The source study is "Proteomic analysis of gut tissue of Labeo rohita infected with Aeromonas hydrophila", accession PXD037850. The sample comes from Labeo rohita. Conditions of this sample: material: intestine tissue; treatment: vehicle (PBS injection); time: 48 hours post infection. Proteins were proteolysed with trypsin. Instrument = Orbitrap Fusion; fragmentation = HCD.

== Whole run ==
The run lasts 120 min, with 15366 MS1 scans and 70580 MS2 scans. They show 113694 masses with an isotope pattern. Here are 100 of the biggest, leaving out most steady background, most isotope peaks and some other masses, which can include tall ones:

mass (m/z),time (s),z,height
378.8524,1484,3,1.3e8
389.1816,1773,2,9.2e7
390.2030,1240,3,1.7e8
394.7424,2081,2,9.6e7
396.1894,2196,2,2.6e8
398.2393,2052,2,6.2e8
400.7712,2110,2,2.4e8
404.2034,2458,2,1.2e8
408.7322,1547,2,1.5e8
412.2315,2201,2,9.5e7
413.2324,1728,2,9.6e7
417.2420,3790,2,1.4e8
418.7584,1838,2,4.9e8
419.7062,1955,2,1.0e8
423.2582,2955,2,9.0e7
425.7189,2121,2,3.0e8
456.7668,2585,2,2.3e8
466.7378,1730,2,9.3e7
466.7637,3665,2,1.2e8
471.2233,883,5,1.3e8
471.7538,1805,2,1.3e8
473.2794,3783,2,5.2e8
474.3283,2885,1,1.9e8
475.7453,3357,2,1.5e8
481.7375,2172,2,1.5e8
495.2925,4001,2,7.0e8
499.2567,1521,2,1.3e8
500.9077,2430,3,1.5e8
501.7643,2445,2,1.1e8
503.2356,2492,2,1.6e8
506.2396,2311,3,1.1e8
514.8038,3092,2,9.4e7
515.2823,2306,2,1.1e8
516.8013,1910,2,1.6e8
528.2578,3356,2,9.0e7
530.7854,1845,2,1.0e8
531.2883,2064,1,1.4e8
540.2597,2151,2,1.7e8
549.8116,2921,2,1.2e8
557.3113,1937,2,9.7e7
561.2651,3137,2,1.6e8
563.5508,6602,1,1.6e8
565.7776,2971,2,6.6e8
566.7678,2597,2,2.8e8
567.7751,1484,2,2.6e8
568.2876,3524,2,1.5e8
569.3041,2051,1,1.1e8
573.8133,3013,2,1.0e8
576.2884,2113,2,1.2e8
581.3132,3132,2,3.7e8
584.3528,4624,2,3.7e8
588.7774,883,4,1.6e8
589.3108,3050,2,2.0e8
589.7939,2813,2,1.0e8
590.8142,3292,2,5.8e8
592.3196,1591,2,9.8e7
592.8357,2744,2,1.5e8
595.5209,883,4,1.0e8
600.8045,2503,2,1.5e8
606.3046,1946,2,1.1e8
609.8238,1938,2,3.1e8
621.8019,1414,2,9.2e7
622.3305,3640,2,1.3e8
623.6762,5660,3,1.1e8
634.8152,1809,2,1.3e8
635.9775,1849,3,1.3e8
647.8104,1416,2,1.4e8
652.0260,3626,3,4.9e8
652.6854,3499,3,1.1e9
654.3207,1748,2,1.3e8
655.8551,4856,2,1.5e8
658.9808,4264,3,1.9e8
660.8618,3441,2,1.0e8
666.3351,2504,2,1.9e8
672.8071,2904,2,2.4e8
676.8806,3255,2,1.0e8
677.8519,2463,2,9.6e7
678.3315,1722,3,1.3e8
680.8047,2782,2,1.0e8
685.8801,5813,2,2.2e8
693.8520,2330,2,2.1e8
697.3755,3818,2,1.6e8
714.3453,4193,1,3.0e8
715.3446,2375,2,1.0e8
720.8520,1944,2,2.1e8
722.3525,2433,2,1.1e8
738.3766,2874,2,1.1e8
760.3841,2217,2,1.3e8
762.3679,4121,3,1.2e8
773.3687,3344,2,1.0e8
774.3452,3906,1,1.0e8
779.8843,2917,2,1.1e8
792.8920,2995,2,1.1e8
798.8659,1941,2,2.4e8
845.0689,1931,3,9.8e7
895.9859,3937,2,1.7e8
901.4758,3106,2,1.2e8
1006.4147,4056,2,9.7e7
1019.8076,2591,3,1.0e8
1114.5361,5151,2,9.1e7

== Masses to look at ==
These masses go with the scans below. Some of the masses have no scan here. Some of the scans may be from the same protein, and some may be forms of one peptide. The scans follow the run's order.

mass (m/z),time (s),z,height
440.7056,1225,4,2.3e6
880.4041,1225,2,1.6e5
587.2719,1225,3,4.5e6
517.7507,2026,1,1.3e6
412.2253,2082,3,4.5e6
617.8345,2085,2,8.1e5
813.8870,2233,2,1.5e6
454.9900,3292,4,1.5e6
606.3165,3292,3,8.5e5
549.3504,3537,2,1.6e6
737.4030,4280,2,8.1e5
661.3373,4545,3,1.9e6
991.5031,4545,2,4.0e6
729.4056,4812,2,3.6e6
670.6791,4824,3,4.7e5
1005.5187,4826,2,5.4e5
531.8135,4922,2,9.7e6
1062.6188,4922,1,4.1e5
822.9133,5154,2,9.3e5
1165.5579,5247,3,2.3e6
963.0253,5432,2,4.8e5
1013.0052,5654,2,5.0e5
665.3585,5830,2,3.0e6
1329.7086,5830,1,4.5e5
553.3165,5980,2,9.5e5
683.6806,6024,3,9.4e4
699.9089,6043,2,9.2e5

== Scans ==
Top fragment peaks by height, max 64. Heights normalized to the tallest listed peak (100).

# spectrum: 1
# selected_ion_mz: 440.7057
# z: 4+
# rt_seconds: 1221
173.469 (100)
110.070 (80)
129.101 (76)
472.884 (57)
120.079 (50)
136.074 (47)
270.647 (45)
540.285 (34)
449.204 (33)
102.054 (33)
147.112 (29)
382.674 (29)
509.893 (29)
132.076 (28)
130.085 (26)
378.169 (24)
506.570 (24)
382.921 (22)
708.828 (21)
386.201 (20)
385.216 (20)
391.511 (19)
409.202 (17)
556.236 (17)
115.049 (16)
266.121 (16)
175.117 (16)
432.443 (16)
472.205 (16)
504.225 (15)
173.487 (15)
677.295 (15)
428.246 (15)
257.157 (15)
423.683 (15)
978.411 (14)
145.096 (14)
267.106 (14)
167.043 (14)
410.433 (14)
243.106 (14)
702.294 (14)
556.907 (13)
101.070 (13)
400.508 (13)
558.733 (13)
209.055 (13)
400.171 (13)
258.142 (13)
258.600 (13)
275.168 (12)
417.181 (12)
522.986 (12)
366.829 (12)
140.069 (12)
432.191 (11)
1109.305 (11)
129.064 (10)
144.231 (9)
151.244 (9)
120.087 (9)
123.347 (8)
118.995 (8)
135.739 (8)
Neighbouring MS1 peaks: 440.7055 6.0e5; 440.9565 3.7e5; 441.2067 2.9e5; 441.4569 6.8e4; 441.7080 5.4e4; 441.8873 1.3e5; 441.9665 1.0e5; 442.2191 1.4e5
Assigned peaks:
101.070 → Imm-Q
102.054 → Imm-E
110.070 → Imm-H
120.079 → Imm-F
129.101 → y1-H2O
130.085 → y1-NH3
147.112 → y1
243.106 → b2
257.157 → y2-H2O
258.142 → y2-NH3
270.647 → y4++
275.168 → y2
385.216 → y3-H2O
386.201 → y3-NH3
449.204 → y10+++
472.884 → y11+++
506.570 → y12+++
540.285 → y4
708.828 → y11++
ID: NQTAERDEFEHQQK
Confidence: 90%
Next best: none
From: Heat shock cognate 71 kDa protein (ROHU_010736, A0A498LTI4)

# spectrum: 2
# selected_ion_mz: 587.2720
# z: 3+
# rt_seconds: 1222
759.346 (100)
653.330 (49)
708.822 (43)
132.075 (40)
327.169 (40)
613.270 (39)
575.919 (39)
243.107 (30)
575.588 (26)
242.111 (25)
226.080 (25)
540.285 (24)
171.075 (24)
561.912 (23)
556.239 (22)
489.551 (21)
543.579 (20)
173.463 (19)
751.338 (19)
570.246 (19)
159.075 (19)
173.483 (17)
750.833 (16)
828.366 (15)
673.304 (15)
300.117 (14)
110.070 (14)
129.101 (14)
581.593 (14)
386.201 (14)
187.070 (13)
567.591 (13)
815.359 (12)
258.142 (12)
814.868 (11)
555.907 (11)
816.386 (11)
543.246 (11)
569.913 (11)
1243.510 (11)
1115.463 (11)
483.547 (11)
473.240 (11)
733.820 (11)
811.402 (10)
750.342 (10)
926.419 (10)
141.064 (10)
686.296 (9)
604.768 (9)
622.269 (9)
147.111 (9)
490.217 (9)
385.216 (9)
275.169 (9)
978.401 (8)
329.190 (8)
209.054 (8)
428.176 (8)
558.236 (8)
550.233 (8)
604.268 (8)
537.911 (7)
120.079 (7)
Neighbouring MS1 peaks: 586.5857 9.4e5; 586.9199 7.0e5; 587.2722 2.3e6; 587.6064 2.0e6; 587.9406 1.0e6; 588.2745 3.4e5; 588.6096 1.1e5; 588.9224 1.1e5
The same neutral mass as scan 1, at another charge and at about the same time. The peaks in common include scan 1's b2, y1, y2, y4 and y11++.
Assigned peaks:
110.070 → Imm-H
120.079 → Imm-F
129.101 → y1-H2O
147.111 → y1
226.080 → b2-NH3
243.107 → b2
258.142 → y2-NH3
275.169 → y2
385.216 → y3-H2O
386.201 → y3-NH3
540.285 → y4
581.593 → precursor-NH3+++
673.304 → y10++
708.822 → y11++
750.342 → y12-H2O++
750.833 → y12-NH3++
751.338 → y12-NH3++ M+1
759.346 → y12++
814.868 → y13-NH3++
815.359 → b7
816.386 → y6
ID: NQTAERDEFEHQQK
Confidence: 99%
Next best: none
From: Heat shock cognate 71 kDa protein (ROHU_010736, A0A498LTI4)

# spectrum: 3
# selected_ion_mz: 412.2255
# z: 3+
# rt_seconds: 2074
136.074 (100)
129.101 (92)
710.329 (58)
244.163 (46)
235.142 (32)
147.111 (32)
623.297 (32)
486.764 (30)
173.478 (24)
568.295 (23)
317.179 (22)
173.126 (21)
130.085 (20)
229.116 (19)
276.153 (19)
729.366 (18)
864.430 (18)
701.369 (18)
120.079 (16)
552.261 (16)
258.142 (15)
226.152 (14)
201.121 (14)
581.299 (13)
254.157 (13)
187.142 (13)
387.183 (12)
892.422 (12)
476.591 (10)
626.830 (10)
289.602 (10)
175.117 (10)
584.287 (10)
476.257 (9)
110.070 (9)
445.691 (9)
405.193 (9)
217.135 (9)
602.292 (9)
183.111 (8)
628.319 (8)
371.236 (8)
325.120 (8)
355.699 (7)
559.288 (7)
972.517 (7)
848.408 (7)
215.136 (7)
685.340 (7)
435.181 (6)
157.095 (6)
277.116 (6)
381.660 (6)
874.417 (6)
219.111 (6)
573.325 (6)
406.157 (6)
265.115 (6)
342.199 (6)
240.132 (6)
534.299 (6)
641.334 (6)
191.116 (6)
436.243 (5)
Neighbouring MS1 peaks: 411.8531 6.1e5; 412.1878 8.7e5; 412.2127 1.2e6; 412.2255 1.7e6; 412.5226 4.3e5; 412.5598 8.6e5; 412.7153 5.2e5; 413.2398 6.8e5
Assigned peaks:
129.101 → y1-H2O
130.085 → y1-NH3
136.074 → Imm-Y
147.111 → y1
226.152 → y2-H2O
235.142 → a2
244.163 → y2
371.236 → int TIR
436.243 → y7++
486.764 → y8++
534.299 → int YTIR
559.288 → y9-H2O++
568.295 → y9++
584.287 → y5-H2O
602.292 → y5
972.517 → y8
ID: VYTIRPC[+57.0215]TPK
Confidence: 99%
Next best: none
From: protein O-GlcNAcase (ROHU_036697, A0A498MT67)

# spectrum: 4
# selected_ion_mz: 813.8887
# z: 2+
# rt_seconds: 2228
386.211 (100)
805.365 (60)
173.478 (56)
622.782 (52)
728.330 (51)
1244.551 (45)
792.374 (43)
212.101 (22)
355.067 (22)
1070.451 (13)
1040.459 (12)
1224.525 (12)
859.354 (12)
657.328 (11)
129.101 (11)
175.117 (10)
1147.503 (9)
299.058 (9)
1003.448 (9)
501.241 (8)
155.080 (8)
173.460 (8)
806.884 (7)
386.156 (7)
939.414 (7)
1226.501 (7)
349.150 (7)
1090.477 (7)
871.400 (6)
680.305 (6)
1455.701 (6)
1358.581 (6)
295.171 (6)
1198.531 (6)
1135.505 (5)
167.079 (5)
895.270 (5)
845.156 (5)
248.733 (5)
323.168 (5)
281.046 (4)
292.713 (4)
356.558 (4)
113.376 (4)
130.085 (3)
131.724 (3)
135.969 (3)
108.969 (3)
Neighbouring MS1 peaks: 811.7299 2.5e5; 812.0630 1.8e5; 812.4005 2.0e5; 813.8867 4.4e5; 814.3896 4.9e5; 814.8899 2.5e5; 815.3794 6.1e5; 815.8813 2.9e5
Assigned peaks: none
ID: unknown

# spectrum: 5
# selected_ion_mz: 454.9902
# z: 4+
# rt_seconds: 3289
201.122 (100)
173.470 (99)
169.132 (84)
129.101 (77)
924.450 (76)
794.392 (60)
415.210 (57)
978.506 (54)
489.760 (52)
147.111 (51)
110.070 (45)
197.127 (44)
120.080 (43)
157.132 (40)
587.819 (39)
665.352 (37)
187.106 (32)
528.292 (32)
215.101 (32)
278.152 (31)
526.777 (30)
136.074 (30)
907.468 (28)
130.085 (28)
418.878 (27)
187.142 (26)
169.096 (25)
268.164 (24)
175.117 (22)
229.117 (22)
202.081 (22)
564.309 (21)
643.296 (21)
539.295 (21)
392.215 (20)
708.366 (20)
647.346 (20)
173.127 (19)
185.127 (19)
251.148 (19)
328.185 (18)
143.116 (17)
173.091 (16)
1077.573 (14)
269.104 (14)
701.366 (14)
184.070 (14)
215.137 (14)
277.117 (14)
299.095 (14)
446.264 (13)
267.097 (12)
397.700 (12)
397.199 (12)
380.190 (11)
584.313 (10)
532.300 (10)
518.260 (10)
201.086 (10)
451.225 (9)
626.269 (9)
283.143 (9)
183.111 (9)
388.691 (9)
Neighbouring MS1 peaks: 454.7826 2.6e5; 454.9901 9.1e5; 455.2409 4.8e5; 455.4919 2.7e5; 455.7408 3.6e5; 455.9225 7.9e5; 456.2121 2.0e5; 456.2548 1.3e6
Assigned peaks:
110.070 → Imm-H
129.101 → y1-H2O
130.085 → y1-NH3
147.111 → y1
187.106 → a2
215.101 → b2
268.164 → int PVA
278.152 → y2
328.185 → b3
380.190 → int IEH
388.691 → y6-H2O++
392.215 → y10+++
397.199 → b4-H2O
397.700 → y6++
415.210 → y3
451.225 → int AIEH
489.760 → y8++
528.292 → y4
539.295 → y9++
587.819 → y10++
626.269 → b6-NH3
643.296 → b6
647.346 → int PVAIEH
665.352 → y5
794.392 → y6
907.468 → y7
978.506 → y8
1077.573 → y9
ID: VDLSNNPVAIEHIHMK
Confidence: 99%
Next best: none
From: Endoplasmic reticulum transmembrane protein (H4Q32_007620, A0ABQ8MGB6)

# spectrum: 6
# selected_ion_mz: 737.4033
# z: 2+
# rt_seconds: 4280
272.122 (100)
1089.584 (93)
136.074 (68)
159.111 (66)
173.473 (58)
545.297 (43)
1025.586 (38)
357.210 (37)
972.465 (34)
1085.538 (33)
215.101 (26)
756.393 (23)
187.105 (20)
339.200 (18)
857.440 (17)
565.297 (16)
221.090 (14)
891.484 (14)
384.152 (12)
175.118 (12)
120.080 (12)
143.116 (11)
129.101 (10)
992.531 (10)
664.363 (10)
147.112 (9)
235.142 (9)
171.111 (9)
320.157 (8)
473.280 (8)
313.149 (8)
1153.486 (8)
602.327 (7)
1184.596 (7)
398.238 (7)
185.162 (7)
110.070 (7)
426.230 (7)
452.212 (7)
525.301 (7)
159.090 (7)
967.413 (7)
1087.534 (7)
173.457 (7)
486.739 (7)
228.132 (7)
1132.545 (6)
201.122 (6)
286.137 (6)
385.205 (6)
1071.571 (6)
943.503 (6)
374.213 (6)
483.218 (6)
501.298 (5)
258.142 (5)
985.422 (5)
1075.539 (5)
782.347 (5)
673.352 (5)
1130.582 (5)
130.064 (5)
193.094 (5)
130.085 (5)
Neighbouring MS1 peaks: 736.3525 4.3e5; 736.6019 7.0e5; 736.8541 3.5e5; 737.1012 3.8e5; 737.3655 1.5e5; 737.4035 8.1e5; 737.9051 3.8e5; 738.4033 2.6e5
Assigned peaks:
129.101 → y1-H2O
130.085 → y1-NH3
147.112 → y1
187.105 → a2
215.101 → b2
272.122 → b3
286.137 → int DGL
313.149 → int PTN
357.210 → a4
385.205 → b4
426.230 → int LPTN
452.212 → y4
501.298 → y5-CH4SO
525.301 → int PTNLV
545.297 → y10++
565.297 → y5
664.363 → y6
891.484 → y8
992.531 → y9
1025.586 → y10-CH4SO
1071.571 → y10-H2O
1089.584 → y10
ID: VDGLPTNLVIM[+15.9949]GTK
Confidence: 99%
Next best: none
From: protein O-GlcNAcase (ROHU_036697, A0A498MT67)

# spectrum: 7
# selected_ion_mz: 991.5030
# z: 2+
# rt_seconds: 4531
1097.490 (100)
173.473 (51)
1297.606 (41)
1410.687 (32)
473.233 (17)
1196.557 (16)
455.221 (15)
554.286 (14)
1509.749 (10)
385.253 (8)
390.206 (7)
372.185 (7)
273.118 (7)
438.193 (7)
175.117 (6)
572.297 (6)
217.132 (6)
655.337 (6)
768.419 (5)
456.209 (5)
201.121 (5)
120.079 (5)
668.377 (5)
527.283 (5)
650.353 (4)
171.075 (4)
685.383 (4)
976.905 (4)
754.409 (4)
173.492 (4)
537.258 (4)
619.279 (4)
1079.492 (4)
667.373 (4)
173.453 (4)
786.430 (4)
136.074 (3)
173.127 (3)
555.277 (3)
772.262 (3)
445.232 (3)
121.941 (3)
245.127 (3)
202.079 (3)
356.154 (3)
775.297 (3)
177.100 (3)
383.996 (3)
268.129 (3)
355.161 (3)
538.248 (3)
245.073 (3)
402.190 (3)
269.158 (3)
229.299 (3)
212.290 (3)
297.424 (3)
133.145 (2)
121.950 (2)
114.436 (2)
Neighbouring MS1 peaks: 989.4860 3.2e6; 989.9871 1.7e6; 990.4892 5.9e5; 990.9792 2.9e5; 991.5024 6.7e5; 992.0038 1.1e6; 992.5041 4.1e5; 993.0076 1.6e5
Assigned peaks:
120.079 → Imm-F
136.074 → Imm-Y
173.127 → a2
175.117 → y1
201.121 → b2
202.079 → int SN
273.118 → int SNA
372.185 → int VSNA
390.206 → y3
402.190 → b4
455.221 → b5-H2O
456.209 → b5-NH3
473.233 → b5
554.286 → b6-H2O
555.277 → b6-NH3
572.297 → b6
619.279 → y5
667.373 → b7-H2O
685.383 → b7
768.419 → b8-H2O
786.430 → b8
1097.490 → y9
1196.557 → y10
1297.606 → y11
1410.687 → y12
1509.749 → y13
ID: TVSNAVITVPAYFNDSQR
Confidence: 99%
Next best: none
From: Heat shock cognate 71 kDa protein (ROHU_010736, A0A498LTI4)

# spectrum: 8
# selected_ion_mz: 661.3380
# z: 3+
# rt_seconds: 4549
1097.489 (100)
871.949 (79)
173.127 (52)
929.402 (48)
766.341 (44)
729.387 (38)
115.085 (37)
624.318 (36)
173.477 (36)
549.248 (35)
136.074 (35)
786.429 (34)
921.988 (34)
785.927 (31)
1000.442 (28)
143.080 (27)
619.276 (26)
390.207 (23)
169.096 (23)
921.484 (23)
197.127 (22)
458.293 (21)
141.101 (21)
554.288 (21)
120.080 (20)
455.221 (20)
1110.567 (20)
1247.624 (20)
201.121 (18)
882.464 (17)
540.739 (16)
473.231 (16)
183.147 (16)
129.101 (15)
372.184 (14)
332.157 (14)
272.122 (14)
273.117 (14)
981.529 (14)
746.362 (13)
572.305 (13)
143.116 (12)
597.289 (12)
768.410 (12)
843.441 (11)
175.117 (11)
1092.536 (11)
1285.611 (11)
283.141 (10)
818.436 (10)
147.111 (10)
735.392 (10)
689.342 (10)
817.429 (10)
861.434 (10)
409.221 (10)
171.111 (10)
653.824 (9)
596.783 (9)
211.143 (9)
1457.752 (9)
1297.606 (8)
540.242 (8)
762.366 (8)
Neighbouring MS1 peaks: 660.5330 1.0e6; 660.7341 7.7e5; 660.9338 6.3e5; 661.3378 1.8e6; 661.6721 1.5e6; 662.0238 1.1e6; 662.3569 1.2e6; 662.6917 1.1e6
Same neutral mass as scan 7, in a different charge state and at about the same time. Shared peaks include that scan's b5, b6, b8, y1, y3, y5, y9 and y11.
Assigned peaks:
120.080 → Imm-F
136.074 → Imm-Y
141.101 → int PA-CO
143.116 → int AV-CO
169.096 → int PA
171.111 → int AV
173.127 → a2
175.117 → y1
197.127 → int VP
201.121 → b2
273.117 → int SNA
332.157 → int PAY
372.184 → int VSNA
390.207 → y3
455.221 → b5-H2O
473.231 → b5
540.242 → y9-H2O++
540.739 → y9-NH3++
549.248 → y9++
554.288 → b6-H2O
572.305 → b6
619.276 → y5
766.341 → y6
786.429 → b8
929.402 → y7
1000.442 → y8
1097.489 → y9
1297.606 → y11
ID: TVSNAVITVPAYFNDSQR
Confidence: 99%
Next best: none
From: Heat shock cognate 71 kDa protein (ROHU_010736, A0A498LTI4)
Further peaks fit a co-eluting peptide: AAVGDLPIHEVFYNPTIK (3+, m/z 662.02): b2 143.080, y1 147.111, y4 458.293, y6 735.392, y7 882.464, y8 981.529, y9 1110.567, y10 1247.624

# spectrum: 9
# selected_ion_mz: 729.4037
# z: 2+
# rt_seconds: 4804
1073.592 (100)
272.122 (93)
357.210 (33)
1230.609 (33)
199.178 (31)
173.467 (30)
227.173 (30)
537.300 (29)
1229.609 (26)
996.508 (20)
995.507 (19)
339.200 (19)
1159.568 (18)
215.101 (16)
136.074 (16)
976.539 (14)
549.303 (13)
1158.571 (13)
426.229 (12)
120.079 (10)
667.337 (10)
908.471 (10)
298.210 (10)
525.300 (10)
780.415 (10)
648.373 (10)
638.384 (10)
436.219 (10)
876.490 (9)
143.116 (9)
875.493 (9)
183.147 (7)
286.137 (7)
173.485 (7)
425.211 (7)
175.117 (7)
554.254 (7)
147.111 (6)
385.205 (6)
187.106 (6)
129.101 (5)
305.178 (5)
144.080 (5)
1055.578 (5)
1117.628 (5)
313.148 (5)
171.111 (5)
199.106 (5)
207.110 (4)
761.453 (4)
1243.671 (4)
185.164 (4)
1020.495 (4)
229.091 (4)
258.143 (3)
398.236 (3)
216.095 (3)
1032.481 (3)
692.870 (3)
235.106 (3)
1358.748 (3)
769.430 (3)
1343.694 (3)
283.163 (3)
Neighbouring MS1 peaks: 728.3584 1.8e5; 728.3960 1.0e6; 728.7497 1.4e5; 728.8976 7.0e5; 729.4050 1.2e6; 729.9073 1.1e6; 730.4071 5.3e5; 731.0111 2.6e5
Against scan 6, the neutral mass is about 16.00 Da lighter. The peaks in common include scan 6's b2, b3, b4 and y1. Shifted by that mass: that scan's y4 to 436.219, y5 to 549.303, y6 to 648.373, y8 to 875.493, y9 to 976.539.
Assigned peaks:
129.101 → y1-H2O
147.111 → y1
187.106 → a2
215.101 → b2
272.122 → b3
286.137 → int DGL
305.178 → y3
313.148 → int PTN
357.210 → a4
385.205 → b4
426.229 → int LPTN
436.219 → y4
525.300 → int PTNLV
537.300 → y10++
549.303 → y5
638.384 → int PTNLVI
648.373 → y6
761.453 → y7
875.493 → y8
876.490 → y8 M+1
976.539 → y9
1055.578 → y10-H2O
1073.592 → y10
ID: VDGLPTNLVIMGTK
Confidence: 99%
Next best: none
From: protein O-GlcNAcase (ROHU_036697, A0A498MT67)
Further peaks fit a co-eluting peptide: ILAYSQLLESYR (2+, m/z 728.40): y1 175.117, b2 227.173, b3 298.210, y3 425.211, y4 554.254, y5 667.337, y6 780.415, y7 908.471, y8 995.507, y9 1158.571, y10 1229.609

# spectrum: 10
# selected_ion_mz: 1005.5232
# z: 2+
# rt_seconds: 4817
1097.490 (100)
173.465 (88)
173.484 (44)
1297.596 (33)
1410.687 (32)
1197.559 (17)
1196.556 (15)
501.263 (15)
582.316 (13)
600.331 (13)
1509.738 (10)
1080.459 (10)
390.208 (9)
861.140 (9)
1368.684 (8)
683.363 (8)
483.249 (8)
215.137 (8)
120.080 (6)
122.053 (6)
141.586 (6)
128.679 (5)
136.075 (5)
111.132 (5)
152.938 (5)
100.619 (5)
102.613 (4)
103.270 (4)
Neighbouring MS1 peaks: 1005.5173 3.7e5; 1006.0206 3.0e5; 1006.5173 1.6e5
Assigned peaks:
120.080 → Imm-F
136.075 → Imm-Y
215.137 → b2
390.208 → y3
483.249 → b5-H2O
501.263 → b5
582.316 → b6-H2O
600.331 → b6
1080.459 → y9-NH3
1097.490 → y9
1196.556 → y10
1197.559 → y10 M+1
1297.596 → y11
1410.687 → y12
1509.738 → y13
ID: TITNAVITVPAYFNDSQR
Confidence: 90%
Next best: none
From: a variant or close relative of Heat shock cognate 71 kDa protein (ROHU_010736, A0A498LTI4)

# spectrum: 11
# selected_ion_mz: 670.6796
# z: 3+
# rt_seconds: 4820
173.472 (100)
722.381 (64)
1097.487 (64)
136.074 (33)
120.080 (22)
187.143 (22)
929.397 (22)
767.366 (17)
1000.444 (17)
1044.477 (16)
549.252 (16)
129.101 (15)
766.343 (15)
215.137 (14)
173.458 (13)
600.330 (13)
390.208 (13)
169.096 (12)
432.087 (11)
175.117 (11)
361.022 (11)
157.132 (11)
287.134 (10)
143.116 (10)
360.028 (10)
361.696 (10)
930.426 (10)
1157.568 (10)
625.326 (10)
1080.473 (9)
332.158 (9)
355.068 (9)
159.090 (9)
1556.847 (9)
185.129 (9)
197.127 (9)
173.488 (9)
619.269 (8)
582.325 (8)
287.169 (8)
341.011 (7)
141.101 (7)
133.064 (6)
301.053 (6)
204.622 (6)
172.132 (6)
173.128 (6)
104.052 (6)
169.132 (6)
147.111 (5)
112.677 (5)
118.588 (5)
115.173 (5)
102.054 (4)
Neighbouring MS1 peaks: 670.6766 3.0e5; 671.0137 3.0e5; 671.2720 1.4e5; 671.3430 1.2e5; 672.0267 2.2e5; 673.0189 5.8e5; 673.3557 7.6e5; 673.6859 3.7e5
Same neutral mass as scan 10, in a different charge state and at about the same time. The peaks in common include scan 10's b2, b6, y3 and y9.
Assigned peaks:
120.080 → Imm-F
136.074 → Imm-Y
175.117 → y1
187.143 → a2
197.127 → b2-H2O
215.137 → b2
287.134 → int TNA
332.158 → int PAY
390.208 → y3
549.252 → y9++
582.325 → b6-H2O
600.330 → b6
619.269 → y5
766.343 → y6
929.397 → y7
1000.444 → y8
1080.473 → y9-NH3
1097.487 → y9
ID: TITNAVITVPAYFNDSQR
Confidence: 99%
Next best: none
From: a variant or close relative of Heat shock cognate 71 kDa protein (ROHU_010736, A0A498LTI4)

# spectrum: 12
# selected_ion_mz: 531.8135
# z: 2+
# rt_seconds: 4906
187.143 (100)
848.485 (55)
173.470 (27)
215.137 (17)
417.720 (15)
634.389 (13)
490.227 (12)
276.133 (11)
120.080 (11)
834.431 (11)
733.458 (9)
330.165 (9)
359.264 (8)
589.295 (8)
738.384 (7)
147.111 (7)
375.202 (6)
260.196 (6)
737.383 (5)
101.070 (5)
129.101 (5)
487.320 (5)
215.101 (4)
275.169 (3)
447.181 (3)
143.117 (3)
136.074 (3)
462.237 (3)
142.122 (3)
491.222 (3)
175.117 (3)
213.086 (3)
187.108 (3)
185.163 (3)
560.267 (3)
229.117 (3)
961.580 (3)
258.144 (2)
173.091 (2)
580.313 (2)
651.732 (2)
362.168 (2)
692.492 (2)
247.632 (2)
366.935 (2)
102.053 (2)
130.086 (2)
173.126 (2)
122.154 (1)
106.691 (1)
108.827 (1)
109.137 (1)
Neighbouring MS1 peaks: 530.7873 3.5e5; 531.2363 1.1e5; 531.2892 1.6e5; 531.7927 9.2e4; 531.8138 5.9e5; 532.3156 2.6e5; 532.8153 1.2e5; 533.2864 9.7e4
Assigned peaks:
101.070 → Imm-Q
120.080 → Imm-F
129.101 → y1-H2O
130.086 → y1-NH3
147.111 → y1
187.108 → int DV-CO
187.143 → a2
215.101 → int DV
215.137 → b2
229.117 → int LD
260.196 → y2
276.133 → int FQ
330.165 → b3
359.264 → y3
362.168 → int DVF
375.202 → int VFQ
487.320 → y4
490.227 → int DVFQ
634.389 → y5
733.458 → y6
848.485 → y7
ID: TLDVFQVLK
Confidence: 99%
Next best: none
From: protein O-GlcNAcase (ROHU_036697, A0A498MT67)

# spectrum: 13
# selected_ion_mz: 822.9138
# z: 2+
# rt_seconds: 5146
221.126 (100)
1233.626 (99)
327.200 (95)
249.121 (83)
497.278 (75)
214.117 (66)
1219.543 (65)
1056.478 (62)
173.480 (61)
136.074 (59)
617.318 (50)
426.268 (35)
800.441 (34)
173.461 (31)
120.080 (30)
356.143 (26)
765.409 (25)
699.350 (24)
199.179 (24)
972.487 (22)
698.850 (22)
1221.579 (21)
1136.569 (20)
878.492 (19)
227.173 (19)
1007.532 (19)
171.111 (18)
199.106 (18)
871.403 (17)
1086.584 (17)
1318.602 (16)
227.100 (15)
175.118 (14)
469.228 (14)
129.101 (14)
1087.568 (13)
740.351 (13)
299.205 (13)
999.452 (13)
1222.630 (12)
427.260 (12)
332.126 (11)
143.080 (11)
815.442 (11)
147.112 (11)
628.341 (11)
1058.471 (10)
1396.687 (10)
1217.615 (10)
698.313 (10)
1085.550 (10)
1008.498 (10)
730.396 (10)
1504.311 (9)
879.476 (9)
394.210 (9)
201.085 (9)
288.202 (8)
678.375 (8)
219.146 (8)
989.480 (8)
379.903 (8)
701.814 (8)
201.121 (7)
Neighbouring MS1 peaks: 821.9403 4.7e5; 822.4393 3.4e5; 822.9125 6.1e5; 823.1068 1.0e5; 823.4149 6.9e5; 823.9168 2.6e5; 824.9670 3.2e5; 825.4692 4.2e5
Assigned peaks:
120.080 → Imm-F
129.101 → y1-H2O
136.074 → Imm-Y
147.112 → y1
221.126 → a2
249.121 → b2
356.143 → int PEE
469.228 → int PEEI
617.318 → y11++
678.375 → y6
698.850 → y12++
699.350 → y12++ M+1
765.409 → y7
878.492 → y8
1007.532 → y9
1136.569 → y10
1233.626 → y11
1396.687 → y12
ID: TFYPEEISSMVLTK
Confidence: 99%
Next best: none
From: a variant or close relative of Heat shock cognate 71 kDa protein (ROHU_010736, A0A498LTI4)

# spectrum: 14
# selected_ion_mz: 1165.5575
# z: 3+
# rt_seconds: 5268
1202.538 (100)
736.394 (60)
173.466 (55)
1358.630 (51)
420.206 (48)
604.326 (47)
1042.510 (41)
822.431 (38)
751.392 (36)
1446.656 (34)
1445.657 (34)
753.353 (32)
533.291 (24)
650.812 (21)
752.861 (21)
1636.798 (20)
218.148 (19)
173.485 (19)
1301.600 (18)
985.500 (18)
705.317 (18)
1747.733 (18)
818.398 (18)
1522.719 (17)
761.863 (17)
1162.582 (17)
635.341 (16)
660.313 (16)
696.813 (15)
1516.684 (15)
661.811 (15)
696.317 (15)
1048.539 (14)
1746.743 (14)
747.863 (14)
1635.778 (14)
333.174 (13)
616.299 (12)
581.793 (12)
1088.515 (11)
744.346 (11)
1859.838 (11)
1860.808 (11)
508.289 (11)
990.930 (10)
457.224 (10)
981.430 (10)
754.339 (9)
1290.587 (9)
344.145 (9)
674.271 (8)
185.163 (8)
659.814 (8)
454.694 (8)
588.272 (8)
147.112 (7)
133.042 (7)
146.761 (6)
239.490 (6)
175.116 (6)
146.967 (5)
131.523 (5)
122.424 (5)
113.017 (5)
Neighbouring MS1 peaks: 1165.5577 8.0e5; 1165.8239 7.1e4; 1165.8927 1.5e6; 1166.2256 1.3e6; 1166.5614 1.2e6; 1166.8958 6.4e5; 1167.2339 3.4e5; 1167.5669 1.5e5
Assigned peaks:
133.042 → Imm-C(cam)
147.112 → y1
185.163 → a2
218.148 → y2
333.174 → y3
344.145 → int LDD
420.206 → y4
457.224 → int ILDD
533.291 → y5
581.793 → b11++
604.326 → y6
635.341 → b6
661.811 → b12++
696.317 → b13-H2O++
696.813 → b13-NH3++
705.317 → b13++
736.394 → b7
751.392 → y7
752.861 → b14-H2O++
753.353 → b14-NH3++
761.863 → b14++
818.398 → b15++
822.431 → y8
985.500 → y9
1042.510 → y10
1048.539 → b10
1088.515 → b21-H2O++
1162.582 → b11
1202.538 → y11
1301.600 → y12
1358.630 → y13
1445.657 → y14
1446.656 → y14 M+1
1516.684 → y15
1522.719 → b14
1635.778 → b15
1746.743 → y17
1747.733 → y17 M+1
1859.838 → y18
ID: LVEGHVTPSQNC[+57.0215]SLILDDASGVC[+57.0215]GYAFALSDAK
Confidence: 99%
Next best: none
From: protein O-GlcNAcase (ROHU_036697, A0A498MT67)

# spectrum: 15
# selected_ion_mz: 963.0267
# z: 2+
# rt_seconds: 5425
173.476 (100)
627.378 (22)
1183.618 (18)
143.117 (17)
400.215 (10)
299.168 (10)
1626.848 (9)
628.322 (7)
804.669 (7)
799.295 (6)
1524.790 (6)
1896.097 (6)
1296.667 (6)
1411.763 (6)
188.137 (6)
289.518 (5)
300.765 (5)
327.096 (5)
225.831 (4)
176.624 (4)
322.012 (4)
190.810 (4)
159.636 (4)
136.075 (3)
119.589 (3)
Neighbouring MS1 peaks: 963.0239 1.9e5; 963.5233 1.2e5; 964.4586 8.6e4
Assigned peaks: none
ID: no confident match

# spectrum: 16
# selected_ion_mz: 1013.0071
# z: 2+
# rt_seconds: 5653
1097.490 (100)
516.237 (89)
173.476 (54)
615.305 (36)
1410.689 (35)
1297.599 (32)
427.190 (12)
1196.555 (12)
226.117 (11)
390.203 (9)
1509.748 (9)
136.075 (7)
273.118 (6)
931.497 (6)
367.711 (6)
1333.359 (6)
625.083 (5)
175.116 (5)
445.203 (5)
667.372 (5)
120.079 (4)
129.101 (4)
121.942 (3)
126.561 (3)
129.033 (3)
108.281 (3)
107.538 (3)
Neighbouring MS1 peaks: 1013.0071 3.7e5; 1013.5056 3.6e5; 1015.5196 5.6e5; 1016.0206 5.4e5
Assigned peaks:
120.079 → Imm-F
136.075 → Imm-Y
175.116 → y1
226.117 → b2-H2O
273.118 → int SNA
390.203 → y3
427.190 → b4-H2O
445.203 → b4
516.237 → b5
615.305 → b6
1097.490 → y9
1196.555 → y10
1297.599 → y11
1410.689 → y12
1509.748 → y13
ID: [+43.0058]-TVSNAVITVPAYFNDSQR
Confidence: 40%
Next best: none
From: Heat shock cognate 71 kDa protein (ROHU_010736, A0A498LTI4), if the peptide is right

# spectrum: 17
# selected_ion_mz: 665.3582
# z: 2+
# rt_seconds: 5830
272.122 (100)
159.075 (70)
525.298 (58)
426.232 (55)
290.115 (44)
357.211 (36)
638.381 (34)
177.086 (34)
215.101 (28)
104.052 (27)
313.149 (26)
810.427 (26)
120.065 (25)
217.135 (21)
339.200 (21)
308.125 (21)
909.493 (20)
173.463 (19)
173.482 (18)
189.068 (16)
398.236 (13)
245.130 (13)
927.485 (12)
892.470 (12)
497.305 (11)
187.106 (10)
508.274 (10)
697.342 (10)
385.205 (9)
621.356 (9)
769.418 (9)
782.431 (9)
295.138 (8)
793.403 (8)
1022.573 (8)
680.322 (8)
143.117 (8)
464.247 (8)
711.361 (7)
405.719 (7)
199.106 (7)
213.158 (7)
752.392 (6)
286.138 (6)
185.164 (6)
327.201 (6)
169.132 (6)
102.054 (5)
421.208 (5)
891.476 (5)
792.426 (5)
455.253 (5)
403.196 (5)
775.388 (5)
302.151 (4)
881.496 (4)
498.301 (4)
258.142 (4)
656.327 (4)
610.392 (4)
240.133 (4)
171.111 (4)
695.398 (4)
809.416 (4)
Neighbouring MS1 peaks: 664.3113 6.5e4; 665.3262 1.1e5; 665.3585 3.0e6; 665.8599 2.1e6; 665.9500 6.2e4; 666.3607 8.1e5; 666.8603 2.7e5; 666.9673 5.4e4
Compared with scan 9, the neutral mass is about 128.09 Da lighter. Recurring here: that scan's b2, b3 and b4. Shifted by that mass: that scan's y3 to 177.086 (y2 here), y4 to 308.125 (y3 here), y5 to 421.208 (y4 here).
Assigned peaks:
102.054 → y1-H2O
104.052 → Imm-M
120.065 → y1
143.117 → int GL-CO
159.075 → y2-H2O
171.111 → int GL
177.086 → y2
185.164 → int LV-CO
187.106 → a2
189.068 → int MG
199.106 → int PT
213.158 → int LV
215.101 → b2
217.135 → int IM-CO
245.130 → int IM
272.122 → b3
286.138 → int DGL
290.115 → y3-H2O
295.138 → int PTN-H2O
302.151 → int IMG
308.125 → y3
313.149 → int PTN
327.201 → int NLV
357.211 → a4
385.205 → b4
403.196 → y4-H2O
421.208 → y4
426.232 → int LPTN
464.247 → b5-H2O
525.298 → int PTNLV
638.381 → int PTNLVI
680.322 → b7-NH3
697.342 → b7
782.431 → a8
792.426 → b8-H2O
793.403 → b8-NH3
810.427 → b8
881.496 → a9
892.470 → b9-NH3
909.493 → b9
927.485 → y9-H2O
1022.573 → b10
ID: VDGLPTNLVIMGT
Confidence: 99%
Next best: none
From: protein O-GlcNAcase (ROHU_036697, A0A498MT67)

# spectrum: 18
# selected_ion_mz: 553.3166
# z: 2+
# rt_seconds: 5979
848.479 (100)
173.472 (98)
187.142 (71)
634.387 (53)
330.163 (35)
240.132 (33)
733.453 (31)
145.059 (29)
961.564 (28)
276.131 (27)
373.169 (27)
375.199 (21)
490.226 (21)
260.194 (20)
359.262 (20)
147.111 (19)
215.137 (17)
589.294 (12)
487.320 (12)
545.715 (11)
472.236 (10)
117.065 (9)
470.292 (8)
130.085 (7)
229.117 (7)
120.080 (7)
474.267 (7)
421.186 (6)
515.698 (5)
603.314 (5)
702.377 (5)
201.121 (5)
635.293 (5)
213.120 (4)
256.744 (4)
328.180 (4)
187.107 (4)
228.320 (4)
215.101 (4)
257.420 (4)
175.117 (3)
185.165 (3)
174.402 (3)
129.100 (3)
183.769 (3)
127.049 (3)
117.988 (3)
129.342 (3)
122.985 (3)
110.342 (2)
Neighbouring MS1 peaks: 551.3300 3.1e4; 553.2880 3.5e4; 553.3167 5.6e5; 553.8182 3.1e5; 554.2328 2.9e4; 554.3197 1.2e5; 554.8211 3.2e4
Relative to scan 12, this peptide measures about 43.01 Da heavier. Recurring here: that scan's y1, y2, y3, y4, y5, y6 and y7. Moved by the same mass: that scan's b3 to 373.169.
Assigned peaks:
117.065 → a1
120.080 → Imm-F
129.100 → y1-H2O
130.085 → y1-NH3
145.059 → b1
147.111 → y1
187.107 → int DV-CO
201.121 → int LD-CO
215.101 → int DV
229.117 → int LD
240.132 → b2-H2O
260.194 → y2
276.131 → int FQ
359.262 → y3
373.169 → b3
375.199 → int VFQ
470.292 → y4-NH3
472.236 → b4
474.267 → int VFQV
487.320 → y4
490.226 → int DVFQ
634.387 → y5
733.453 → y6
848.479 → y7
961.564 → y8
ID: [+43.0058]-TLDVFQVLK
Confidence: 90%
Next best: none
From: protein O-GlcNAcase (ROHU_036697, A0A498MT67)

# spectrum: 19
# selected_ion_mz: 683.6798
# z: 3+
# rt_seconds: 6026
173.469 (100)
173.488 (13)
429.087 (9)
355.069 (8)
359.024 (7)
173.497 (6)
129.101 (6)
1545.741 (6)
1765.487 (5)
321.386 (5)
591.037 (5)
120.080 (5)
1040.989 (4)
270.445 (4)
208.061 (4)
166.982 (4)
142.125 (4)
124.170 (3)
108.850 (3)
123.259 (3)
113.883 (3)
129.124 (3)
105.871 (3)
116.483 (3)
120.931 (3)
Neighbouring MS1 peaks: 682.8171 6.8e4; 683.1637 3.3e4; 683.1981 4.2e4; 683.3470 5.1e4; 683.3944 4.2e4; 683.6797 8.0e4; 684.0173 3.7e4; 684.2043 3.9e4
Assigned peaks: none
ID: no reliable match

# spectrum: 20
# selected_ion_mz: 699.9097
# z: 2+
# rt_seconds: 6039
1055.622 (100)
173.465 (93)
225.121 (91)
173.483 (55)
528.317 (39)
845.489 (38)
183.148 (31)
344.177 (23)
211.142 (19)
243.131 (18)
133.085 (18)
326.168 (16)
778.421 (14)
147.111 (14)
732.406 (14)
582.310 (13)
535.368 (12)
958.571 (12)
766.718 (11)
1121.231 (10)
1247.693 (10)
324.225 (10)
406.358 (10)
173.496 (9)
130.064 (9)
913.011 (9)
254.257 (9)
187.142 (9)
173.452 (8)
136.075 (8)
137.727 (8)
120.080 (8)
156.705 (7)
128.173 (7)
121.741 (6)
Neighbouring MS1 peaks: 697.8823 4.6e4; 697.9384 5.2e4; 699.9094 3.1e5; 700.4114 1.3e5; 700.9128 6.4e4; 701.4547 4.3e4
Assigned peaks:
147.111 → y1
183.148 → int PI-CO
211.142 → int PI
225.121 → b2-H2O
243.131 → b2
324.225 → int PIL
326.168 → b3-H2O
344.177 → b3
528.317 → y9++
582.310 → int PILEE
732.406 → y6
778.421 → b7-H2O
845.489 → y7
958.571 → y8
1055.622 → y9
ID: [+42.0106]-SLTPILEETLIK
Confidence: 99%
Next best: none
From: Tyrosine-protein kinase (H4Q32_026792, A0ABQ8L0D1)

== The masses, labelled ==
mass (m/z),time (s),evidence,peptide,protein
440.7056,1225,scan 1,NQTAERDEFEHQQK,Heat shock cognate 71 kDa protein (A0A498LTI4)
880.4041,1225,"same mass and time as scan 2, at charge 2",NQTAERDEFEHQQK,Heat shock cognate 71 kDa protein (A0A498LTI4)
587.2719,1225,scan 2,NQTAERDEFEHQQK,Heat shock cognate 71 kDa protein (A0A498LTI4)
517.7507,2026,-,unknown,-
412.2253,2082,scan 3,VYTIRPC[+57.0215]TPK,protein O-GlcNAcase (A0A498MT67)
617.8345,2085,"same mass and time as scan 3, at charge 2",VYTIRPC[+57.0215]TPK,protein O-GlcNAcase (A0A498MT67)
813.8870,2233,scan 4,unknown,-
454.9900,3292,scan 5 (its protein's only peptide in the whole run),VDLSNNPVAIEHIHMK,Endoplasmic reticulum transmembrane protein (A0ABQ8MGB6) (rests on one peptide)
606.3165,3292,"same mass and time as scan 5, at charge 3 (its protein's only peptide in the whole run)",VDLSNNPVAIEHIHMK,Endoplasmic reticulum transmembrane protein (A0ABQ8MGB6) (rests on one peptide)
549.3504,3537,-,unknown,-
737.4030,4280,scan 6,VDGLPTNLVIM[+15.9949]GTK,protein O-GlcNAcase (A0A498MT67)
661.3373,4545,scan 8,TVSNAVITVPAYFNDSQR,Heat shock cognate 71 kDa protein (A0A498LTI4)
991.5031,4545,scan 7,TVSNAVITVPAYFNDSQR,Heat shock cognate 71 kDa protein (A0A498LTI4)
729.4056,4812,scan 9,VDGLPTNLVIMGTK,protein O-GlcNAcase (A0A498MT67)
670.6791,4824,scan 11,TITNAVITVPAYFNDSQR,a variant or close relative of Heat shock cognate 71 kDa protein (A0A498LTI4)
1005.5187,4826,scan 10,TITNAVITVPAYFNDSQR,a variant or close relative of Heat shock cognate 71 kDa protein (A0A498LTI4)
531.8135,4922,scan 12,TLDVFQVLK,protein O-GlcNAcase (A0A498MT67)
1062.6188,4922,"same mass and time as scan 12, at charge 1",TLDVFQVLK,protein O-GlcNAcase (A0A498MT67)
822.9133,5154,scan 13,TFYPEEISSMVLTK,a variant or close relative of Heat shock cognate 71 kDa protein (A0A498LTI4)
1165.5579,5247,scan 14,LVEGHVTPSQNC[+57.0215]SLILDDASGVC[+57.0215]GYAFALSDAK,protein O-GlcNAcase (A0A498MT67)
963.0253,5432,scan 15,unknown,-
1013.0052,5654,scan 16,[+43.0058]-TVSNAVITVPAYFNDSQR (only a guess),"Heat shock cognate 71 kDa protein (A0A498LTI4), if the peptide is right"
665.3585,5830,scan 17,VDGLPTNLVIMGT,protein O-GlcNAcase (A0A498MT67)
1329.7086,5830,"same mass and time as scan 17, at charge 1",VDGLPTNLVIMGT,protein O-GlcNAcase (A0A498MT67)
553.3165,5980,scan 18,[+43.0058]-TLDVFQVLK,protein O-GlcNAcase (A0A498MT67)
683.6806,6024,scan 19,unknown,-
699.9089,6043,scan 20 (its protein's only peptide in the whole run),[+42.0106]-SLTPILEETLIK,Tyrosine-protein kinase (A0ABQ8L0D1) (rests on one peptide)

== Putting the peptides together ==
- Scans 1, 2, 7, 8, 10, 11 and 13: 4 peptides of Heat shock cognate 71 kDa protein (ROHU_010736, A0A498LTI4) or of its close relatives. Scan 16 may belong here too.
- Scans 3, 6, 9, 12, 14, 17 and 18: 5 peptides of protein O-GlcNAcase (ROHU_036697, A0A498MT67). These scans cover residues 1525-1534, 1561-1593 and 1663-1685 of its 1686 residues.